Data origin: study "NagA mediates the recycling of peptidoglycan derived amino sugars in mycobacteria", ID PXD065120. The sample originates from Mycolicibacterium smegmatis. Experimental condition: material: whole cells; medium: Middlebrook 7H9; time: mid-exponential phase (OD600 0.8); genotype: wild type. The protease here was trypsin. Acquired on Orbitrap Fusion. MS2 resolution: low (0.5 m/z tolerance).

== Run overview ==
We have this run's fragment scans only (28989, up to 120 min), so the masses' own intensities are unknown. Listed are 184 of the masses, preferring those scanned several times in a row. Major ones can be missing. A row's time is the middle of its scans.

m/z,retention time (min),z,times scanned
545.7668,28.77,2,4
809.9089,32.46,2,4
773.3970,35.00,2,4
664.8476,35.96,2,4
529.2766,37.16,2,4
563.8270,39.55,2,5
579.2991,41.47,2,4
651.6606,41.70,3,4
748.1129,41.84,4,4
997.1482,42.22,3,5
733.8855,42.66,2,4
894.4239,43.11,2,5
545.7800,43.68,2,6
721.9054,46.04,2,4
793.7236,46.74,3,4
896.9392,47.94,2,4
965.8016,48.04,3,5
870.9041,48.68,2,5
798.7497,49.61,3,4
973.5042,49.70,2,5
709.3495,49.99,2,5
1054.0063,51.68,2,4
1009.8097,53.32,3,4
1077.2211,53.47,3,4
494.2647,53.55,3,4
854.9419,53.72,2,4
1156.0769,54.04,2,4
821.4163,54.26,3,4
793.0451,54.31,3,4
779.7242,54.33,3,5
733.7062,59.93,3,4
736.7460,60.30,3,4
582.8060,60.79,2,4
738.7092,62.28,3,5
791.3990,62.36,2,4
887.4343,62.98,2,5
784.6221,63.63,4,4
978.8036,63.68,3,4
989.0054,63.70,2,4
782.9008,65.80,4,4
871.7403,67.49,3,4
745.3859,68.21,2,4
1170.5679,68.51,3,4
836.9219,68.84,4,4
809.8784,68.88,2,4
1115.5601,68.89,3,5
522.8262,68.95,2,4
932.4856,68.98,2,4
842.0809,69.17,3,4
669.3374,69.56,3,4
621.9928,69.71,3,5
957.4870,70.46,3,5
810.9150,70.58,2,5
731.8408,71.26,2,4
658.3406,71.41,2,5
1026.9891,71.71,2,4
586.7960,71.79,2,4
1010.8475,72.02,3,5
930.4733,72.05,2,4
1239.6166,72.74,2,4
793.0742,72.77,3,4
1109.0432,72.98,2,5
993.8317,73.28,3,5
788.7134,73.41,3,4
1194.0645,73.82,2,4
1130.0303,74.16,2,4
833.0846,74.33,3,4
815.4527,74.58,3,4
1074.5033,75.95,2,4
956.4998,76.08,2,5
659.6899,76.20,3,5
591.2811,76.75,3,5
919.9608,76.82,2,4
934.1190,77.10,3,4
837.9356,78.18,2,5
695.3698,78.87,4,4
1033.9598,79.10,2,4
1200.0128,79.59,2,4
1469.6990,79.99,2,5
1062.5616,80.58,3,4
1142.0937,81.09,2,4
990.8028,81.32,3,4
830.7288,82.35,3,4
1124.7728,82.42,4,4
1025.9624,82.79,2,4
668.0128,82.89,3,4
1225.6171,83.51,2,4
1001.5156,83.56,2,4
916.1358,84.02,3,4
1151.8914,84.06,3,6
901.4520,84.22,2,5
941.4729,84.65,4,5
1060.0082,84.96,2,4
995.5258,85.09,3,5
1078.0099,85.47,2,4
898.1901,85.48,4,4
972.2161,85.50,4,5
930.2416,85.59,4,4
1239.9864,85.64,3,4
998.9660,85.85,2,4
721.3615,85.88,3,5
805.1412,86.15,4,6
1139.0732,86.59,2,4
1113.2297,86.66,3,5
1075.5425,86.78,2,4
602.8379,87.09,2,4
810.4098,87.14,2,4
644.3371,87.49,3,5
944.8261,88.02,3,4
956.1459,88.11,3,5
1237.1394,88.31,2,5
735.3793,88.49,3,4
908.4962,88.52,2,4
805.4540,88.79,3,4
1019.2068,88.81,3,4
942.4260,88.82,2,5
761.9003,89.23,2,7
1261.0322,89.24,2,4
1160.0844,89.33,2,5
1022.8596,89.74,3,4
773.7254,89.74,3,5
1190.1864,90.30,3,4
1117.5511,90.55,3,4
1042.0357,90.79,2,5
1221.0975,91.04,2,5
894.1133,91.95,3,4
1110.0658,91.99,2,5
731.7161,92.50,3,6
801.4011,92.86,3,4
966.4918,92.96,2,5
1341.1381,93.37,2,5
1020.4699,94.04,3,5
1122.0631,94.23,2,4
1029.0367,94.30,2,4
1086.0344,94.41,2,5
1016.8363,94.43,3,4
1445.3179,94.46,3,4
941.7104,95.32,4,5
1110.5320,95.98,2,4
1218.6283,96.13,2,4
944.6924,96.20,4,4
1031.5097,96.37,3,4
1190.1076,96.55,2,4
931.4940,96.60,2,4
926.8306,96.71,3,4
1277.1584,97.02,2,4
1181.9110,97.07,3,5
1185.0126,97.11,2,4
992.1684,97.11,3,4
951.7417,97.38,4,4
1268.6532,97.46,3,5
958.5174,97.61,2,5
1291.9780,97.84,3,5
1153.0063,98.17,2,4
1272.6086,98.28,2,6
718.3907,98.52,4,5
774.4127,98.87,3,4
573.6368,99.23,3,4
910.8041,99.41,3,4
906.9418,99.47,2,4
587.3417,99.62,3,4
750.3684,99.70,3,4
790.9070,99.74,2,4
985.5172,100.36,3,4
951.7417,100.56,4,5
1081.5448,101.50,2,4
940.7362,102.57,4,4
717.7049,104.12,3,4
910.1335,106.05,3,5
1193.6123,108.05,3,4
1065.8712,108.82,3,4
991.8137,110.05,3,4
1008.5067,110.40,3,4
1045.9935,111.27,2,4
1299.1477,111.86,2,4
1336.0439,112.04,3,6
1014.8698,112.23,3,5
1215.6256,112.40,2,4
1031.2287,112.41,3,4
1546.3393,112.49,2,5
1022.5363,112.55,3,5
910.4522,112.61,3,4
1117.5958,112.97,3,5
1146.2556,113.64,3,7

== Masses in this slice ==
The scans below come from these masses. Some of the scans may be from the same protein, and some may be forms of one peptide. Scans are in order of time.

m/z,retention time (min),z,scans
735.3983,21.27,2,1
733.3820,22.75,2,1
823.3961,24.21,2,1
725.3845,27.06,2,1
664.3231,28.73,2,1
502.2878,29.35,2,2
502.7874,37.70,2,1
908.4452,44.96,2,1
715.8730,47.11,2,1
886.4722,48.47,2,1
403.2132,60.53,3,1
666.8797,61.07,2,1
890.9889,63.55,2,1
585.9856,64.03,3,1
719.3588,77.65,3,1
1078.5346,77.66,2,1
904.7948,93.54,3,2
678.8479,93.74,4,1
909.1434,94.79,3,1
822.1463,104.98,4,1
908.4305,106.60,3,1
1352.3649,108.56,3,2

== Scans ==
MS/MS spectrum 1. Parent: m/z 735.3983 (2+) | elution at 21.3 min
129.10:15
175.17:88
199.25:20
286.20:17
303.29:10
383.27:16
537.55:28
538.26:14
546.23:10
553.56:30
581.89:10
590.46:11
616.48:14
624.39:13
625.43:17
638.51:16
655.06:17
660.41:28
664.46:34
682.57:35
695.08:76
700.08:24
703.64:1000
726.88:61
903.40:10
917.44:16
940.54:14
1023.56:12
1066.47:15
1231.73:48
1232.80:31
Interpretation: LLRM[+15.9949]EEELHKR
Chance of being right: 90%
Protein: ATP-dependent Clp protease ATP-binding subunit ClpC1 (clpC1, A0R574)
Fragment assignments: 175.17 is y(1), 682.57 is y(5), 664.46 is y(5)-H2O, 553.56 is y(4), 199.25 is a(2), 917.44 is b(7), 303.29 is y(2)

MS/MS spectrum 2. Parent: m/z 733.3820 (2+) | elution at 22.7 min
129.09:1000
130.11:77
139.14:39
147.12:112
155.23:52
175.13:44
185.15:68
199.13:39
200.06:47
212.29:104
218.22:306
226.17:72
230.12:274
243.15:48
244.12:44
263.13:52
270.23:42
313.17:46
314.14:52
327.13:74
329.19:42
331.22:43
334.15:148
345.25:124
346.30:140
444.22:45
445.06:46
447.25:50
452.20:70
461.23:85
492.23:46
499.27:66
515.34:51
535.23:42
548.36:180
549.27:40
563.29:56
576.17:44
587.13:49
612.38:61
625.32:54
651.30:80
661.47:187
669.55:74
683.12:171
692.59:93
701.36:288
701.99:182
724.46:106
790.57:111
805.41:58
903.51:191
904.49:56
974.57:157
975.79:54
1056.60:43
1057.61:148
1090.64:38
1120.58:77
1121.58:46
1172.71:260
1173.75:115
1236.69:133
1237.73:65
Interpretation: TKDM[+15.9949]ALELSDKAK
Chance of being right: 99%
Protein: ATP-dependent Clp protease ATP-binding subunit ClpC1 (clpC1, A0R574)
Fragment assignments: 129.09 is y(1)-H2O, 218.22 is y(2), 230.12 is b(2), 903.51 is y(8), 661.47 is y(6), 548.36 is y(5), 683.12 is y(12)++, 974.57 is y(9), 346.30 is y(3), 1236.69 is y(11), 345.25 is b(3), 147.12 is y(1), 790.57 is y(7), 724.46 is prec-H2O++, 212.29 is b(2)-H2O, 461.23 is y(4), 1120.58 is b(10), 327.13 is b(3)-H2O, 1237.73 is y(11) iso1, 805.41 is b(7), 563.29 is b(5), 904.49 is y(8) iso1, 492.23 is b(4), 444.22 is y(4)-NH3, 331.22 is y(6)++, 535.23 is a(5), 329.19 is y(3)-NH3, 549.27 is y(5) iso1

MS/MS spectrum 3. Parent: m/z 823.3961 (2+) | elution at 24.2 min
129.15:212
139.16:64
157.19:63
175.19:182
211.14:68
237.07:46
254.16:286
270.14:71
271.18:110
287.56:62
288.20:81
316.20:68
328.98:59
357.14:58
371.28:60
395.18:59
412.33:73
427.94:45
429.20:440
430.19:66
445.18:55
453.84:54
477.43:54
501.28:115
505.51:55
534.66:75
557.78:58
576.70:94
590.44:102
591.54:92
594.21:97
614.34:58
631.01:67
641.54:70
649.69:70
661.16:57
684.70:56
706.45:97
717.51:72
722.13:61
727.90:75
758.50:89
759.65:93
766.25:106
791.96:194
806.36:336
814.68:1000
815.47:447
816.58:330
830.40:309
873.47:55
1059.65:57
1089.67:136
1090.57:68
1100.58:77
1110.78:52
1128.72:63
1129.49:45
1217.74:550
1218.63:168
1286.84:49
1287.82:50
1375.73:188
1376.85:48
Interpretation: M[+15.9949]PDEIEVRAEGDIR
Chance of being right: 90%
Protein: Enoyl-CoA hydratase/isomerase (MSMEI_4748, I7G674)
Fragment assignments: 814.68 is prec-H2O++, 830.40 is b(7), 175.19 is y(1), 271.18 is y(2)-NH3, 594.21 is b(10)++, 288.20 is y(2), 270.14 is y(2)-H2O, 157.19 is y(1)-H2O, 1287.82 is y(11) iso1, 1286.84 is y(11)

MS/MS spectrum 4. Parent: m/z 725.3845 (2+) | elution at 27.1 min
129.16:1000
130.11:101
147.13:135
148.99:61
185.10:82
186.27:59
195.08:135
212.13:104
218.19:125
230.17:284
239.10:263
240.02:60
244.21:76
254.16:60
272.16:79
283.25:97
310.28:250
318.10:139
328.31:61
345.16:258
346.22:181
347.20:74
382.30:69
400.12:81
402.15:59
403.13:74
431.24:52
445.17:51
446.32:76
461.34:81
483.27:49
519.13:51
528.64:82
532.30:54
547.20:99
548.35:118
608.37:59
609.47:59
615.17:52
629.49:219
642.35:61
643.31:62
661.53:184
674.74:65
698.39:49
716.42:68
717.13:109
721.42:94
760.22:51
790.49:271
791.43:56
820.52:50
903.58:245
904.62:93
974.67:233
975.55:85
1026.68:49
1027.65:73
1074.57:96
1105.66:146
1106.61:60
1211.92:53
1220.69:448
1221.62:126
Against scan 2, the neutral mass is about 15.99 Da lighter. Shared peaks include scan 2's y(1), y(2), y(4), y(5), y(6), y(7), y(8) and y(9). Shifted by that mass: that scan's b(5) to 547.20, y(11) to 1220.69.
Interpretation: TKDMALELSDKAK
Chance of being right: 99%
Protein: ATP-dependent Clp protease ATP-binding subunit ClpC1 (clpC1, A0R574)
Fragment assignments: 129.16 is y(1)-H2O, 1220.69 is y(11), 230.17 is b(2), 790.49 is y(7), 345.16 is b(3), 903.58 is y(8), 974.67 is y(9), 661.53 is y(6), 1105.66 is y(10), 147.13 is y(1), 1221.62 is y(11) iso1, 218.19 is y(2), 548.35 is y(5), 212.13 is b(2)-H2O, 547.20 is b(5), 904.62 is y(8) iso1, 975.55 is y(9) iso1, 461.34 is y(4), 716.42 is prec-H2O++, 643.31 is b(6)-NH3, 642.35 is b(6)-H2O, 1106.61 is y(10) iso1, 791.43 is y(7) iso1

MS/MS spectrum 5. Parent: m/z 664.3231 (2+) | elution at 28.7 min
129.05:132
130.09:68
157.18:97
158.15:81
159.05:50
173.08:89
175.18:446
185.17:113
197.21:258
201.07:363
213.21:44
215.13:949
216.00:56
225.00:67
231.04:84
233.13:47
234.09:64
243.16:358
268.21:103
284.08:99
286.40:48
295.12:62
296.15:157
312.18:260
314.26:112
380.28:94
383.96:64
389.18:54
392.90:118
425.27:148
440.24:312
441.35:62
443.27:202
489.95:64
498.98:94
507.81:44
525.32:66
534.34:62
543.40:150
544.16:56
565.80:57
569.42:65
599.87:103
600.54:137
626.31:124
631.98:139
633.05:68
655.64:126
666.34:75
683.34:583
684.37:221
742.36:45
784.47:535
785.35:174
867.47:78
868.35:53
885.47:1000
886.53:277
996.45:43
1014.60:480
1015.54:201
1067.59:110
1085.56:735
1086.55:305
Interpretation: ELAETTGWQHR
Chance of being right: 99%
Protein: Uncharacterized protein (MSMEI_3434, I7G314)
Fragment assignments: 885.47 is y(7), 215.13 is a(2), 1085.56 is y(9), 683.34 is y(5), 784.47 is y(6), 1014.60 is y(8), 175.18 is y(1), 243.16 is b(2), 440.24 is y(3), 1086.55 is y(9) iso1, 886.53 is y(7) iso1, 312.18 is y(2), 443.27 is b(4), 1015.54 is y(8) iso1, 785.35 is y(6) iso1, 296.15 is b(3)-H2O, 543.40 is y(9)++, 425.27 is b(4)-H2O, 655.64 is prec-H2O++, 626.31 is y(4), 392.90 is y(6)++, 314.26 is b(3), 1067.59 is y(9)-H2O, 599.87 is y(10)++, 157.18 is y(1)-H2O, 498.98 is y(8)-H2O++, 867.47 is y(7)-H2O, 666.34 is y(5)-NH3, 441.35 is y(3) iso1, 534.34 is y(9)-H2O++, 295.12 is y(2)-NH3, 868.35 is y(7)-H2O iso1, 507.81 is y(8)++, 996.45 is y(8)-H2O

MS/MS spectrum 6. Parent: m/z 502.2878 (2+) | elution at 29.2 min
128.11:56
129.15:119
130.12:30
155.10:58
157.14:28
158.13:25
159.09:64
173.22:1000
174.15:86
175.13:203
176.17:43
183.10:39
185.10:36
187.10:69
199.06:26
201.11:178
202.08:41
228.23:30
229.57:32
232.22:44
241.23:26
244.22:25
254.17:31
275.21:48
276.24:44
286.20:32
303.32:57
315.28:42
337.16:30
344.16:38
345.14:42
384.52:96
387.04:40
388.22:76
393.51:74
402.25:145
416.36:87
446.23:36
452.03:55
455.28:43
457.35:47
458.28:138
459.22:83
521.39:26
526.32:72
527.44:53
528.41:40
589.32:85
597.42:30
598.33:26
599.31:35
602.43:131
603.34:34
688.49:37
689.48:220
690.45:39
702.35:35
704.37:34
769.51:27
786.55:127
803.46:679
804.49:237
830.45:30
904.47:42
Interpretation: TVNSWLKR
Chance of being right: 99%
Protein: Uncharacterized protein (MSMEI_3434, I7G314)
Fragment assignments: 173.22 is a(2), 803.46 is y(6), 804.49 is y(6) iso1, 689.48 is y(5), 175.13 is y(1), 201.11 is b(2), 402.25 is b(4), 602.43 is y(4), 786.55 is y(6)-NH3, 416.36 is y(3), 159.09 is immonium W, 303.32 is y(2), 315.28 is b(3), 690.45 is y(5) iso1, 183.10 is b(2)-H2O, 603.34 is y(4) iso1, 286.20 is y(2)-NH3, 157.14 is y(1)-H2O

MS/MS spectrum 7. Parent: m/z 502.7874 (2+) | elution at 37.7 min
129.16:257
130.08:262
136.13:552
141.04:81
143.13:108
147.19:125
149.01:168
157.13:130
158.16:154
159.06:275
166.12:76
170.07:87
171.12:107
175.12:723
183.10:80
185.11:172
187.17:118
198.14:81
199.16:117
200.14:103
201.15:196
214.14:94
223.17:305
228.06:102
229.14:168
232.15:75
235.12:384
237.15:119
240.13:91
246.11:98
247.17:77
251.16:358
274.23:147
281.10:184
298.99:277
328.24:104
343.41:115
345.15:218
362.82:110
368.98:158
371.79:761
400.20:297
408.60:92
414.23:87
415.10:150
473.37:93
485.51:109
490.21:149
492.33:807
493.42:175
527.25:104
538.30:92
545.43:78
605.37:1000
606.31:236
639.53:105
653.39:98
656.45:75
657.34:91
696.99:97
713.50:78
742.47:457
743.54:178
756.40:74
Interpretation: YVHLFVAR
Chance of being right: 99%
Protein: Pirin-like protein (MSMEI_0208, I7G2N8)
Fragment assignments: 605.37 is y(5), 492.33 is y(4), 371.79 is y(6)++, 175.12 is y(1), 742.47 is y(6), 235.12 is a(2), 400.20 is b(3), 606.31 is y(5) iso1, 345.15 is y(3), 743.54 is y(6) iso1, 493.42 is y(4) iso1, 229.14 is y(2)-NH3, 157.13 is y(1)-H2O, 328.24 is y(3)-NH3, 246.11 is y(2)

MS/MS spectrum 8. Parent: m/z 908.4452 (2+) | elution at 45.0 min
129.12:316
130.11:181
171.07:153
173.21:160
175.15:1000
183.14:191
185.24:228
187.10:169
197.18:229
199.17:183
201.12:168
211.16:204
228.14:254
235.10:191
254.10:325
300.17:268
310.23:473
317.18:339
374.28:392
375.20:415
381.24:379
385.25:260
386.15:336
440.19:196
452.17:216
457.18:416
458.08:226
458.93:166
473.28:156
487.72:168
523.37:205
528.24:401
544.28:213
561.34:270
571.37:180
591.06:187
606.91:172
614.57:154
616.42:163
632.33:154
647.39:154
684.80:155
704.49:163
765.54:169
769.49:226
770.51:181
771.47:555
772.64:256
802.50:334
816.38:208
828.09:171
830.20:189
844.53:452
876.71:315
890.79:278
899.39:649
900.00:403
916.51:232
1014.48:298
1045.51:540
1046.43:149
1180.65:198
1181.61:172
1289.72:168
Interpretation: GRVTLEDAGDLAEGDAAR
Chance of being right: 90%
Protein: Pirin-like protein (MSMEI_0208, I7G2N8)
Fragment assignments: 175.15 is y(1), 771.47 is b(7), 1045.51 is y(11), 317.18 is y(3), 802.50 is y(8), 1014.48 is b(10), 300.17 is y(3)-NH3, 772.64 is b(7) iso1, 228.14 is y(2)-H2O, 197.18 is b(2)-NH3, 523.37 is y(11)++, 1180.65 is b(12)-H2O, 487.72 is y(10)++, 1289.72 is y(13), 1046.43 is y(11) iso1

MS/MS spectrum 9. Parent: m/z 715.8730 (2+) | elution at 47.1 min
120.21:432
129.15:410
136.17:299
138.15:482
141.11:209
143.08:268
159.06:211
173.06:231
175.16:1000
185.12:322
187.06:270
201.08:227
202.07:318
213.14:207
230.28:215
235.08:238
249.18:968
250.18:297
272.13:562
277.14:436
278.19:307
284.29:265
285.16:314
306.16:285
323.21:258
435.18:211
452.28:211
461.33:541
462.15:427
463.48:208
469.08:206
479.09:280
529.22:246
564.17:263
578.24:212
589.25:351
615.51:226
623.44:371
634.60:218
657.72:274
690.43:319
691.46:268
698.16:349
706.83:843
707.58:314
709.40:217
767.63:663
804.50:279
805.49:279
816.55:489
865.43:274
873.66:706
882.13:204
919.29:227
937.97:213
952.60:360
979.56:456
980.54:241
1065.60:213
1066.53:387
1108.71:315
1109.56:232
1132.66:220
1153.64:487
Interpretation: QGHEYQLLSSLR
Chance of being right: 99%
Protein: Transcriptional regulator, XRE family (MSMEI_6103, I7GG98)
Fragment assignments: 175.16 is y(1), 706.83 is prec-H2O++, 816.55 is y(7), 979.56 is y(8), 623.44 is y(10)++, 1108.71 is y(9), 136.17 is immonium Y, 306.16 is b(3)-NH3, 323.21 is b(3), 980.54 is y(8) iso1, 1109.56 is y(9) iso1, 435.18 is b(4)-NH3, 452.28 is b(4)

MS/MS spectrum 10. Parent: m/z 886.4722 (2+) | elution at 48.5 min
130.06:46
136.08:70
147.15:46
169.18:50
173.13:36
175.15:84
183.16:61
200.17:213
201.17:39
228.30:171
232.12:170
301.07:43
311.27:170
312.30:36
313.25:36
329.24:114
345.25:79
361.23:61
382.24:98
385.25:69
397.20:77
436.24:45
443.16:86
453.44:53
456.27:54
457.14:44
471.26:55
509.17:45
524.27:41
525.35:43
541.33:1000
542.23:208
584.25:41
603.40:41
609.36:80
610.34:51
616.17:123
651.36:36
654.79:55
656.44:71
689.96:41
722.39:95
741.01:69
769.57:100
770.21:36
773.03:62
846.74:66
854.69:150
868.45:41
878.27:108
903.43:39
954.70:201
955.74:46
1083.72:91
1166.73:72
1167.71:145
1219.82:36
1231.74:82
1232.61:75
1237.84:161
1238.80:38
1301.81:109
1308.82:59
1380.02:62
Interpretation: NLTAAAM[+15.9949]EGKLDPVIGR
Chance of being right: 99%
Protein: ATP-dependent Clp protease ATP-binding subunit ClpC1 (clpC1, A0R574)
Fragment assignments: 541.33 is y(5), 200.17 is a(2), 542.23 is y(5) iso1, 954.70 is y(9), 228.30 is b(2), 232.12 is y(2), 311.27 is b(3)-H2O, 616.17 is y(11)++, 329.24 is b(3), 1301.81 is y(12), 769.57 is y(7), 382.24 is b(4)-H2O, 722.39 is y(14)++, 1083.72 is y(10), 175.15 is y(1), 1231.74 is b(12), 345.25 is y(3), 1232.61 is b(12) iso1, 656.44 is y(6), 773.03 is y(15)++, 471.26 is b(5), 453.44 is b(5)-H2O, 955.74 is y(9) iso1, 525.35 is b(6)-NH3, 524.27 is b(6)-H2O, 651.36 is y(12)++

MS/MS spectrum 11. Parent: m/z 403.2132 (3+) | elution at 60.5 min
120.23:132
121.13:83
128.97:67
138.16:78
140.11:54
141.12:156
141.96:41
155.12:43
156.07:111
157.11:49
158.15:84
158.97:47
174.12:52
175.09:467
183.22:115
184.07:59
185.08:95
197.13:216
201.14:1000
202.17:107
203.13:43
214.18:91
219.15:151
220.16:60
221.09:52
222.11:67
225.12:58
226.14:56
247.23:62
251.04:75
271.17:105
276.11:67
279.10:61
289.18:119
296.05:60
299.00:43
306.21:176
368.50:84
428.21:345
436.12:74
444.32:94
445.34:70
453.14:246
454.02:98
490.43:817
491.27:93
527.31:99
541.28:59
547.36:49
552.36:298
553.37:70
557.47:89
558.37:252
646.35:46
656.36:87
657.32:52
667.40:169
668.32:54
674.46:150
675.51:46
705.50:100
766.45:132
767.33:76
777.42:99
Interpretation: DLGRVDVFMR
Chance of being right: 99%
Protein: Uncharacterized protein (MSMEI_3434, I7G314)
Fragment assignments: 201.14 is a(2), 490.43 is y(8)++, 175.09 is y(1), 552.36 is y(4), 306.21 is y(2), 667.40 is y(5), 120.23 is immonium F, 766.45 is y(6), 289.18 is y(2)-NH3, 271.17 is b(5)++, 656.36 is b(6), 158.15 is y(1)-NH3, 767.33 is y(6) iso1, 553.37 is y(4) iso1, 541.28 is b(5), 668.32 is y(5) iso1

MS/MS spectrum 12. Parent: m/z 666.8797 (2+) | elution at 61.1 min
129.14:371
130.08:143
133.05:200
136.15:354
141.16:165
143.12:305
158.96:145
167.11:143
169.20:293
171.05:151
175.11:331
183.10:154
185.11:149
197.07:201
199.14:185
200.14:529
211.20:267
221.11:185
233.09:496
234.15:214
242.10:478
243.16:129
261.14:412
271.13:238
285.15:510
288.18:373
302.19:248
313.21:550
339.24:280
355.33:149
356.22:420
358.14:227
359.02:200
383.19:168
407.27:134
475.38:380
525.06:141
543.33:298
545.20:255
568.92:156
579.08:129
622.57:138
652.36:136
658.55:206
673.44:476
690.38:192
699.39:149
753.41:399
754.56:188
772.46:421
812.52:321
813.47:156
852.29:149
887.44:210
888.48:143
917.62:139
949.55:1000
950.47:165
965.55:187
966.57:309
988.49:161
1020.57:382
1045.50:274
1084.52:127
Interpretation: AAGLAPVTSSAFIK
Chance of being right: 99%
Protein: 2OG-Fe(II) oxygenase (MSMEI_4568, I7FI13)
Fragment assignments: 949.55 is y(9), 313.21 is b(4), 200.14 is b(3), 242.10 is y(2)-H2O, 356.22 is a(5), 753.41 is y(7), 1020.57 is y(10), 475.38 is y(9)++, 129.14 is y(1)-H2O, 143.12 is b(2), 754.56 is y(7) iso1, 950.47 is y(9) iso1, 652.36 is y(6), 407.27 is y(3)

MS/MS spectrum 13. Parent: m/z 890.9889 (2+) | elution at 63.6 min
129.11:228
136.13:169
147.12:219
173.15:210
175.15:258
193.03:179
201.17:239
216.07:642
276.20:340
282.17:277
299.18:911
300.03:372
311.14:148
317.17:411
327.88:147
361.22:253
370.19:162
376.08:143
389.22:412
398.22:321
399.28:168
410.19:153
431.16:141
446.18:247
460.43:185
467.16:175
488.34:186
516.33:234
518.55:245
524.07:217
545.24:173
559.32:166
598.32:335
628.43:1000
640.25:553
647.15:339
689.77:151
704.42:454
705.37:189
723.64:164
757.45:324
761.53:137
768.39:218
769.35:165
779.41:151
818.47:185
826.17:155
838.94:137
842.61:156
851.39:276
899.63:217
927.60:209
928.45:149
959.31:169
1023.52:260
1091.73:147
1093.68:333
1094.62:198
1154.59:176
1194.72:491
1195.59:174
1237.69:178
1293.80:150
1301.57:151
Interpretation: AGFIVVTGHGVDPTLAAR
Chance of being right: 99%
Protein: 2OG-Fe(II) oxygenase (MSMEI_4568, I7FI13)
Fragment assignments: 628.43 is y(6), 299.18 is y(3)-H2O, 1194.72 is y(12), 389.22 is b(4), 317.17 is y(3), 276.20 is b(3), 1093.68 is y(11), 175.15 is y(1), 361.22 is a(4), 129.11 is b(2), 899.63 is y(9), 1094.62 is y(11) iso1, 488.34 is b(5), 460.43 is a(5), 1195.59 is y(12) iso1, 559.32 is a(6), 842.61 is y(8), 1293.80 is y(13)

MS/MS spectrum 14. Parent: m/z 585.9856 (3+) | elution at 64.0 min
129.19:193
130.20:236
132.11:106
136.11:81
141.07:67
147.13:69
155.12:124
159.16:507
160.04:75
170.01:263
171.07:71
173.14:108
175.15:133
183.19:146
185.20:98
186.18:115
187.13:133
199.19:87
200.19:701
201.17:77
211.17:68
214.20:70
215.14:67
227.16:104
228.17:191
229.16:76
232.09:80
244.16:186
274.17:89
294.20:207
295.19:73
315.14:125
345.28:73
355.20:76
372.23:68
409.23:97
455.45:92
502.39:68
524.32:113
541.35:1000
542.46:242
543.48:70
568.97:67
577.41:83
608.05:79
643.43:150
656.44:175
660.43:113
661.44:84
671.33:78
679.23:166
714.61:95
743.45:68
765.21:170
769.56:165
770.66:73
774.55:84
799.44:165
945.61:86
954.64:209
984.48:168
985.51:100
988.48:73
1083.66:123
Against scan 10, this peptide measures about 15.99 Da lighter. Shared peaks include scan 10's y(1), y(2), y(3), y(5), y(6), y(7), y(9) and y(10). Shifted by that mass, divided by the ion's charge: scan 10's y(11)++ to 608.05, y(12)++ to 643.43, y(14)++ to 714.61, y(15)++ to 765.21.
Interpretation: NLTAAAMEGKLDPVIGR
Chance of being right: 99%
Protein: ATP-dependent Clp protease ATP-binding subunit ClpC1 (clpC1, A0R574)
Fragment assignments: 541.35 is y(5), 200.19 is a(2), 954.64 is y(9), 228.17 is b(2), 656.44 is y(6), 765.21 is y(15)++, 679.23 is y(13)++, 769.56 is y(7), 643.43 is y(12)++, 175.15 is y(1), 1083.66 is y(10), 524.32 is b(6)-H2O or y(5)-NH3, 173.14 is y(3)++, 714.61 is y(14)++, 232.09 is y(2), 608.05 is y(11)++, 345.28 is y(3), 770.66 is y(7) iso1, 214.20 is y(2)-H2O, 372.23 is a(4), 211.17 is b(2)-NH3

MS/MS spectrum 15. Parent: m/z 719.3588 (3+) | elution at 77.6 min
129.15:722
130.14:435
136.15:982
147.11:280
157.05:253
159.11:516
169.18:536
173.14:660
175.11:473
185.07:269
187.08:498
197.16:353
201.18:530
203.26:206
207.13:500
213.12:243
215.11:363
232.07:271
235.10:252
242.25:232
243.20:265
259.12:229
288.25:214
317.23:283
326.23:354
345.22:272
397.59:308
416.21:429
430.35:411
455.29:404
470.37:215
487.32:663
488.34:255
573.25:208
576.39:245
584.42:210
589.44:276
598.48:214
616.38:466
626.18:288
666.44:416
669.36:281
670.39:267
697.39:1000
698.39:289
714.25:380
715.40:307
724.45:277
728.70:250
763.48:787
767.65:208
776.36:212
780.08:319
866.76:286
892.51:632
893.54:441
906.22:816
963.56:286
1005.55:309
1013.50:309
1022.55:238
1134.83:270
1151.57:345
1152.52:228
Interpretation: ERDPQAPVEELEFEAAIGR
Chance of being right: 99%
Protein: Transcriptional regulator, XRE family (MSMEI_6103, I7GG98)
Fragment assignments: 697.39 is b(6) or b(12)++, 763.48 is y(7), 487.32 is y(5), 173.14 is y(3)++, 892.51 is y(8), 201.18 is b(3)++, 175.11 is y(1), 616.38 is y(6), 416.21 is y(4), 1151.57 is b(10), 1005.55 is y(9), 669.36 is a(6), 345.22 is y(3), 232.07 is y(2), 488.34 is y(5) iso1, 157.05 is y(1)-H2O, 576.39 is b(10)++, 1022.55 is b(9), 1152.52 is b(10) iso1, 470.37 is y(5)-NH3 or a(4), 776.36 is b(7)-H2O

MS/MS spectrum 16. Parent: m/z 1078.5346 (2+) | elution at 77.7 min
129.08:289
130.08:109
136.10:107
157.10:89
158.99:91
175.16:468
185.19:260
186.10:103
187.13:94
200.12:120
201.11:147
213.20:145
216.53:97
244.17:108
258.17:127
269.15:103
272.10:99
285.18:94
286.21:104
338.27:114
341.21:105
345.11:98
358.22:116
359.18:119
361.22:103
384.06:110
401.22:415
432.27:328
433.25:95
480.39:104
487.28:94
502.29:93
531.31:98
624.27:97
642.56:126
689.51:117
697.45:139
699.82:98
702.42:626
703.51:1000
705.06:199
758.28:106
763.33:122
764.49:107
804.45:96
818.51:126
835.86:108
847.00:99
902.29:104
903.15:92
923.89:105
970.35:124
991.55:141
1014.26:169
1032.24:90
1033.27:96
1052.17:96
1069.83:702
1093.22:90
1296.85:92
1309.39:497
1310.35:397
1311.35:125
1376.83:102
The same neutral mass as scan 15, at another charge and at about the same time. The peaks in common include scan 15's y(1), y(3), y(5) and y(7).
Interpretation: ERDPQAPVEELEFEAAIGR
Chance of being right: 90%
Protein: Transcriptional regulator, XRE family (MSMEI_6103, I7GG98)
Fragment assignments: 1069.83 is prec-H2O++, 175.16 is y(1), 401.22 is b(3), 1014.26 is y(18)++, 697.45 is b(6), 258.17 is a(2), 763.33 is y(7), 384.06 is b(3)-NH3, 286.21 is b(2), 480.39 is b(4)-H2O, 269.15 is b(2)-NH3, 345.11 is y(3), 487.28 is y(5), 157.10 is y(1)-H2O

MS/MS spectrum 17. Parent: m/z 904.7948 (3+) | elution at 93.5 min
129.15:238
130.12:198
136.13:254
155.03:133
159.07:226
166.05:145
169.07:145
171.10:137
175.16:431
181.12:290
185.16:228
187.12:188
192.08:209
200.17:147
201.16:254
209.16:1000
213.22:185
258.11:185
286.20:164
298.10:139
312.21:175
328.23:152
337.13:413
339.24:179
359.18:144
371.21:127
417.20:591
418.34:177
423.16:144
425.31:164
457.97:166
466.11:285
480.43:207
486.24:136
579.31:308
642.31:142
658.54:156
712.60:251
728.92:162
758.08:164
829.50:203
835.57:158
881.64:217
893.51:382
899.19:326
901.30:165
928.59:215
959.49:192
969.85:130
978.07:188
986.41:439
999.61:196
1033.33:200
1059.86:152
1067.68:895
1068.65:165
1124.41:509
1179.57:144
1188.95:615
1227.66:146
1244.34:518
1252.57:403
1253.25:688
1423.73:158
Interpretation: AHQEIYNSLLQVLEDGRLTDGQGR
Chance of being right: 90%
Protein: ATP-dependent Clp protease ATP-binding subunit ClpC1 (clpC1, A0R574)
Fragment assignments: 209.16 is b(2) or y(4)++, 1067.68 is y(19)++, 1188.95 is y(21)++, 417.20 is y(4), 1124.41 is y(20)++, 986.41 is y(18)++, 175.16 is y(1), 337.13 is b(3), 1252.57 is y(22)++, 579.31 is b(5), 181.12 is a(2), 466.11 is b(4), 136.13 is immonium Y, 480.43 is y(9)++, 959.49 is y(9), 418.34 is y(4) iso1, 835.57 is y(22)+++, 169.07 is b(3)++, 1179.57 is y(21)-H2O++

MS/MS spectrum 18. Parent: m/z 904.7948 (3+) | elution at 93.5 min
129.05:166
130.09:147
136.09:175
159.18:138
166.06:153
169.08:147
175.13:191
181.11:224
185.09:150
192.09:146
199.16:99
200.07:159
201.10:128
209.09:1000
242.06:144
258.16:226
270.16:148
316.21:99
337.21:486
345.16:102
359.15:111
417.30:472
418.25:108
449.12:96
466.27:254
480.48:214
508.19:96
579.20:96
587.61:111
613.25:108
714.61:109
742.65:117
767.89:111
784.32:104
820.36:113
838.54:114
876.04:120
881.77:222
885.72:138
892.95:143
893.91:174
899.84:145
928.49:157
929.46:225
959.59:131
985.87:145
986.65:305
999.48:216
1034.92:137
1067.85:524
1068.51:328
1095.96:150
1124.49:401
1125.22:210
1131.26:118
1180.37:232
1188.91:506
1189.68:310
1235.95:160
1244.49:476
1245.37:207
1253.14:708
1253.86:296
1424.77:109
Same precursor as scan 17 and at about the same time. Recurring here: scan 17's b(5), y(1), y(4), y(9), y(9)++, y(19)++, y(20)++ and y(21)++.
Interpretation: AHQEIYNSLLQVLEDGRLTDGQGR
Chance of being right: 90%
Protein: ATP-dependent Clp protease ATP-binding subunit ClpC1 (clpC1, A0R574)
Fragment assignments: 209.09 is b(2), 1253.14 is y(22)++, 1067.85 is y(19)++, 1188.91 is y(21)++, 337.21 is b(3), 417.30 is y(4), 1124.49 is y(20)++, 466.27 is b(4), 929.46 is y(17)++, 181.11 is a(2), 480.48 is y(9)++, 175.13 is y(1), 136.09 is immonium Y, 169.08 is b(3)++, 885.72 is y(16)++, 959.59 is y(9), 418.25 is y(4) iso1, 449.12 is b(4)-NH3, 579.20 is b(5)

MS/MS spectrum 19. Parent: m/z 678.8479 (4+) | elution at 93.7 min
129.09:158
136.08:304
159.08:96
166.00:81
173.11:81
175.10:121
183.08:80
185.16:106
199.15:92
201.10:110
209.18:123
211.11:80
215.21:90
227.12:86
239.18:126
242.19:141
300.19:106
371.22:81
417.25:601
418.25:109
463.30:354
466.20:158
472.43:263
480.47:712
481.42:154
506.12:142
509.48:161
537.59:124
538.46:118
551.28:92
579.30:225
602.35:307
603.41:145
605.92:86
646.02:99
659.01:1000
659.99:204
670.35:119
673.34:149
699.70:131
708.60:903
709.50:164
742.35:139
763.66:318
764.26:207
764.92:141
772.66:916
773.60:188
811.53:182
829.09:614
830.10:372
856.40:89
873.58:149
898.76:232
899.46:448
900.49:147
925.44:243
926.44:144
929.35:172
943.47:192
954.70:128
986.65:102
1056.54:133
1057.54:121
Same neutral mass as scan 17, at another charge and at about the same time. Recurring here: scan 17's b(4), b(5), y(1), y(4) and y(9)++.
Interpretation: AHQEIYNSLLQVLEDGRLTDGQGR
Chance of being right: 99%
Protein: ATP-dependent Clp protease ATP-binding subunit ClpC1 (clpC1, A0R574)
Fragment assignments: 659.01 is y(12)++, 772.66 is y(14)++, 708.60 is y(13)++, 480.47 is y(9)++, 829.09 is y(15)++, 417.25 is y(4), 602.35 is y(11)++, 136.08 is immonium Y, 472.43 is b(8)++, 925.44 is b(8)-H2O, 579.30 is b(5), 943.47 is b(8), 929.35 is y(17)++, 466.20 is b(4), 926.44 is b(8)-H2O iso1, 742.35 is b(6), 1056.54 is b(9), 209.18 is b(2), 175.10 is y(1), 418.25 is y(4) iso1, 215.21 is y(2)-NH3, 856.40 is b(7)

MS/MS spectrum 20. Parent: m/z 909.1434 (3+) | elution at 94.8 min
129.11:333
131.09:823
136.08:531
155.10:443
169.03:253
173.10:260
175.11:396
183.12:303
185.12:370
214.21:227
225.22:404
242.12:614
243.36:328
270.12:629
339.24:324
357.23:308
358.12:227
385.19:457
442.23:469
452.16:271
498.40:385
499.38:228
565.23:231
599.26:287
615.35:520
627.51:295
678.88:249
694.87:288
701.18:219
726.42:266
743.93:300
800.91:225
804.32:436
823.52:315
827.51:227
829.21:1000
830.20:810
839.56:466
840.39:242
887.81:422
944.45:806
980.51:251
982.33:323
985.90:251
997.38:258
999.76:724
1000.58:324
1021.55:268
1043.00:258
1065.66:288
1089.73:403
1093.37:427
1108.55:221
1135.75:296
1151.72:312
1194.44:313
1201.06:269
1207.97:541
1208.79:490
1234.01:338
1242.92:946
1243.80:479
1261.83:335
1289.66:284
Interpretation: LQPGDSLQIDGEGAHGPVDLVELPIR
Chance of being right: 99%
Protein: Transcriptional regulator, XRE family (MSMEI_6103, I7GG98)
Fragment assignments: 1242.92 is y(24)++, 944.45 is b(19)++ or y(18)++, 242.12 is b(2), 839.56 is y(7), 385.19 is y(3), 887.81 is y(17)++, 175.11 is y(1), 498.40 is y(4), 339.24 is b(3), 1194.44 is y(23)++, 627.51 is y(5) or b(12)++, 726.42 is y(6), 840.39 is y(7) iso1, 214.21 is a(2), 1108.55 is y(21)++

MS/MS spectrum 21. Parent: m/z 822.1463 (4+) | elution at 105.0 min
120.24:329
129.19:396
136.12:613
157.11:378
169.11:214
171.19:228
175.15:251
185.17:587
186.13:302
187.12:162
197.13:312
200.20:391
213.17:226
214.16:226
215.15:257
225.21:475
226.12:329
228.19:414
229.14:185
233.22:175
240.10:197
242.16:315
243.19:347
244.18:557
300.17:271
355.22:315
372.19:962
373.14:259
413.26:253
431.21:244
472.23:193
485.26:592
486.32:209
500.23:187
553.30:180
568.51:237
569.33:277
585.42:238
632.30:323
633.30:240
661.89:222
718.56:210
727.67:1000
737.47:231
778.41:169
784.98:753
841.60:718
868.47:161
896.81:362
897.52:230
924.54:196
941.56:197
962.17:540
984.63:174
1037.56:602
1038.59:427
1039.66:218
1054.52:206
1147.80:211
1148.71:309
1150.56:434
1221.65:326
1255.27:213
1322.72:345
Interpretation: ALANFLFGDDDALIQIDMGEFHDRFTASR
Chance of being right: 90%
Protein: ATP-dependent Clp protease ATP-binding subunit ClpC1 (clpC1, A0R574)
Fragment assignments: 784.98 is y(13)++, 841.60 is y(14)++, 185.17 is b(2), 962.17 is y(16)++, 228.19 is a(3), 157.11 is a(2) or y(1)-H2O, 1322.72 is y(11), 120.24 is immonium F, 175.15 is y(1), 737.47 is y(6), 661.89 is y(11)++, 1255.27 is y(22)++, 1054.52 is y(18)++, 500.23 is b(5)-NH3

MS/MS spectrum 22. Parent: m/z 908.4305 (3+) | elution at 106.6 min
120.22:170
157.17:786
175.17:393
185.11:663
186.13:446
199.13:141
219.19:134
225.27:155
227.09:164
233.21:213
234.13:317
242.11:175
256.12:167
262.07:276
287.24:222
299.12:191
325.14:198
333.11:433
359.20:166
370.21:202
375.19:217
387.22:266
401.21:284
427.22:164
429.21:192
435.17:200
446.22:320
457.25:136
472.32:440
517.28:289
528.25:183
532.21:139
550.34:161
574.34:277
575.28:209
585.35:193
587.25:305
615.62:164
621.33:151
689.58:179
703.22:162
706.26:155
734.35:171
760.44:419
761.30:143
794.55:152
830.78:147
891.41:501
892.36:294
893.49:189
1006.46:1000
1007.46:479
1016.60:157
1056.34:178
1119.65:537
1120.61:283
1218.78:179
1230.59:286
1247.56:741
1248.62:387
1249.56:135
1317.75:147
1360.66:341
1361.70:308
Compared with scan 21, this peptide measures about 562.29 Da lighter. The peaks in common include that scan's b(2) and y(1). Moved by the same mass: that scan's y(11) to 760.44 (y(6) here).
Interpretation: ALANFLFGDDDALIQIDMGEFHDR
Chance of being right: 99%
Protein: ATP-dependent Clp protease ATP-binding subunit ClpC1 (clpC1, A0R574)
Fragment assignments: 1006.46 is y(8), 157.17 is a(2) or y(1)-H2O, 1247.56 is y(10), 185.11 is b(2), 1119.65 is y(9), 891.41 is y(7), 1007.46 is y(8) iso1, 760.44 is y(6), 175.17 is y(1), 1248.62 is y(10) iso1, 1360.66 is y(11), 446.22 is y(7)++, 1361.70 is y(11) iso1, 892.36 is y(7) iso1, 517.28 is b(5), 1230.59 is y(10)-NH3, 1120.61 is y(9) iso1, 574.34 is y(4), 370.21 is b(4), 120.22 is immonium F, 256.12 is b(3), 427.22 is y(3), 703.22 is y(5), 1317.75 is y(23)-H2O++, 830.78 is y(14)++, 761.30 is y(6) iso1

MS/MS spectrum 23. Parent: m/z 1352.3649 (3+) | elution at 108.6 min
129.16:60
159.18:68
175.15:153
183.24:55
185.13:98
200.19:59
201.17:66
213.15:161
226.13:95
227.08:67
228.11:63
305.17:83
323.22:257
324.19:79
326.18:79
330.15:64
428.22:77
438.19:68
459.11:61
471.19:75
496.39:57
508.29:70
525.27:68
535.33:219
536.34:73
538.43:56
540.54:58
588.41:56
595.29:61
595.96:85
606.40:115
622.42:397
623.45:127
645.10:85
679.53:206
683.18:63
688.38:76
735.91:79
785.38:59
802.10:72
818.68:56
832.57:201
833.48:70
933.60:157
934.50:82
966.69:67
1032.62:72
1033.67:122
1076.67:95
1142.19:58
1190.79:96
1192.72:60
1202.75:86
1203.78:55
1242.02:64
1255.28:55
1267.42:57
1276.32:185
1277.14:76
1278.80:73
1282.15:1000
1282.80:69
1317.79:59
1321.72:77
Interpretation: VLPPQPDAPEEDLVSLIYFYEANHDAVVTPLPPPVGR
Chance of being right: 90%
Protein: 2OG-Fe(II) oxygenase (MSMEI_4568, I7FI13)
Fragment assignments: 622.42 is y(6), 535.33 is b(5), 832.57 is y(8), 213.15 is b(2), 933.60 is y(9), 175.15 is y(1), 623.45 is y(6) iso1, 185.13 is a(2), 1202.75 is y(12), 645.10 is y(18)+++ or b(12)++, 934.50 is y(9) iso1, 428.22 is y(4), 536.34 is b(5) iso1, 1032.62 is y(10), 508.29 is y(5)-NH3, 833.48 is y(8) iso1, 525.27 is y(5), 966.69 is y(18)++, 1317.79 is y(13), 1203.78 is y(12) iso1

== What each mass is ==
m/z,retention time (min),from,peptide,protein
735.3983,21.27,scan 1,LLRM[+15.9949]EEELHKR,clpC1
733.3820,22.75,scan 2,TKDM[+15.9949]ALELSDKAK,clpC1
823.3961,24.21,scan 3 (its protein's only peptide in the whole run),M[+15.9949]PDEIEVRAEGDIR,Enoyl-CoA hydratase/isomerase (I7G674) (rests on one peptide)
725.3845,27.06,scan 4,TKDMALELSDKAK,clpC1
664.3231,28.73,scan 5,ELAETTGWQHR,Uncharacterized protein (I7G314)
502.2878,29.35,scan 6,TVNSWLKR,Uncharacterized protein (I7G314)
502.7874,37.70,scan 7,YVHLFVAR,Pirin-like protein (I7G2N8)
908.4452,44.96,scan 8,GRVTLEDAGDLAEGDAAR,Pirin-like protein (I7G2N8)
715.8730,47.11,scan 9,QGHEYQLLSSLR,"Transcriptional regulator, XRE family (I7GG98)"
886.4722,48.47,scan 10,NLTAAAM[+15.9949]EGKLDPVIGR,clpC1
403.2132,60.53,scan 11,DLGRVDVFMR,Uncharacterized protein (I7G314)
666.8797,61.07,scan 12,AAGLAPVTSSAFIK,2OG-Fe(II) oxygenase (I7FI13)
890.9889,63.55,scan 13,AGFIVVTGHGVDPTLAAR,2OG-Fe(II) oxygenase (I7FI13)
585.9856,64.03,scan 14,NLTAAAMEGKLDPVIGR,clpC1
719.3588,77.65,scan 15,ERDPQAPVEELEFEAAIGR,"Transcriptional regulator, XRE family (I7GG98)"
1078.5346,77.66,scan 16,ERDPQAPVEELEFEAAIGR,"Transcriptional regulator, XRE family (I7GG98)"
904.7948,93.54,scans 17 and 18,AHQEIYNSLLQVLEDGRLTDGQGR,clpC1
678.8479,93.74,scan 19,AHQEIYNSLLQVLEDGRLTDGQGR,clpC1
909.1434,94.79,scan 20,LQPGDSLQIDGEGAHGPVDLVELPIR,"Transcriptional regulator, XRE family (I7GG98)"
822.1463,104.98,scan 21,ALANFLFGDDDALIQIDMGEFHDRFTASR,clpC1
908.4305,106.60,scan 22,ALANFLFGDDDALIQIDMGEFHDR,clpC1
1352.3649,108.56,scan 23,VLPPQPDAPEEDLVSLIYFYEANHDAVVTPLPPPVGR,2OG-Fe(II) oxygenase (I7FI13)

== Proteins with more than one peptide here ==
- Scans 1, 2, 4, 10, 14, 17, 18, 19, 21 and 22: 6 peptides of ATP-dependent Clp protease ATP-binding subunit ClpC1 (clpC1, A0R574). These scans cover residues 177-193, 507-517, 565-593, 630-653 and 744-756 of its 848 residues.
- Scans 5, 6 and 11: 3 peptides of Uncharacterized protein (MSMEI_3434, I7G314). These scans cover residues 13-33 and 68-75 of its 75 residues.
- Scans 7 and 8: 2 peptides of Pirin-like protein (MSMEI_0208, I7G2N8). These scans cover residues 183-208 of its 238 residues.
- Scans 9, 15, 16 and 20: 3 peptides of Transcriptional regulator, XRE family (MSMEI_6103, I7GG98). These scans cover residues 17-35, 119-130 and 179-204 of its 216 residues.
- Scans 12, 13 and 23: 3 peptides of 2OG-Fe(II) oxygenase (MSMEI_4568, I7FI13). These scans cover residues 40-57 and 267-317 of its 326 residues.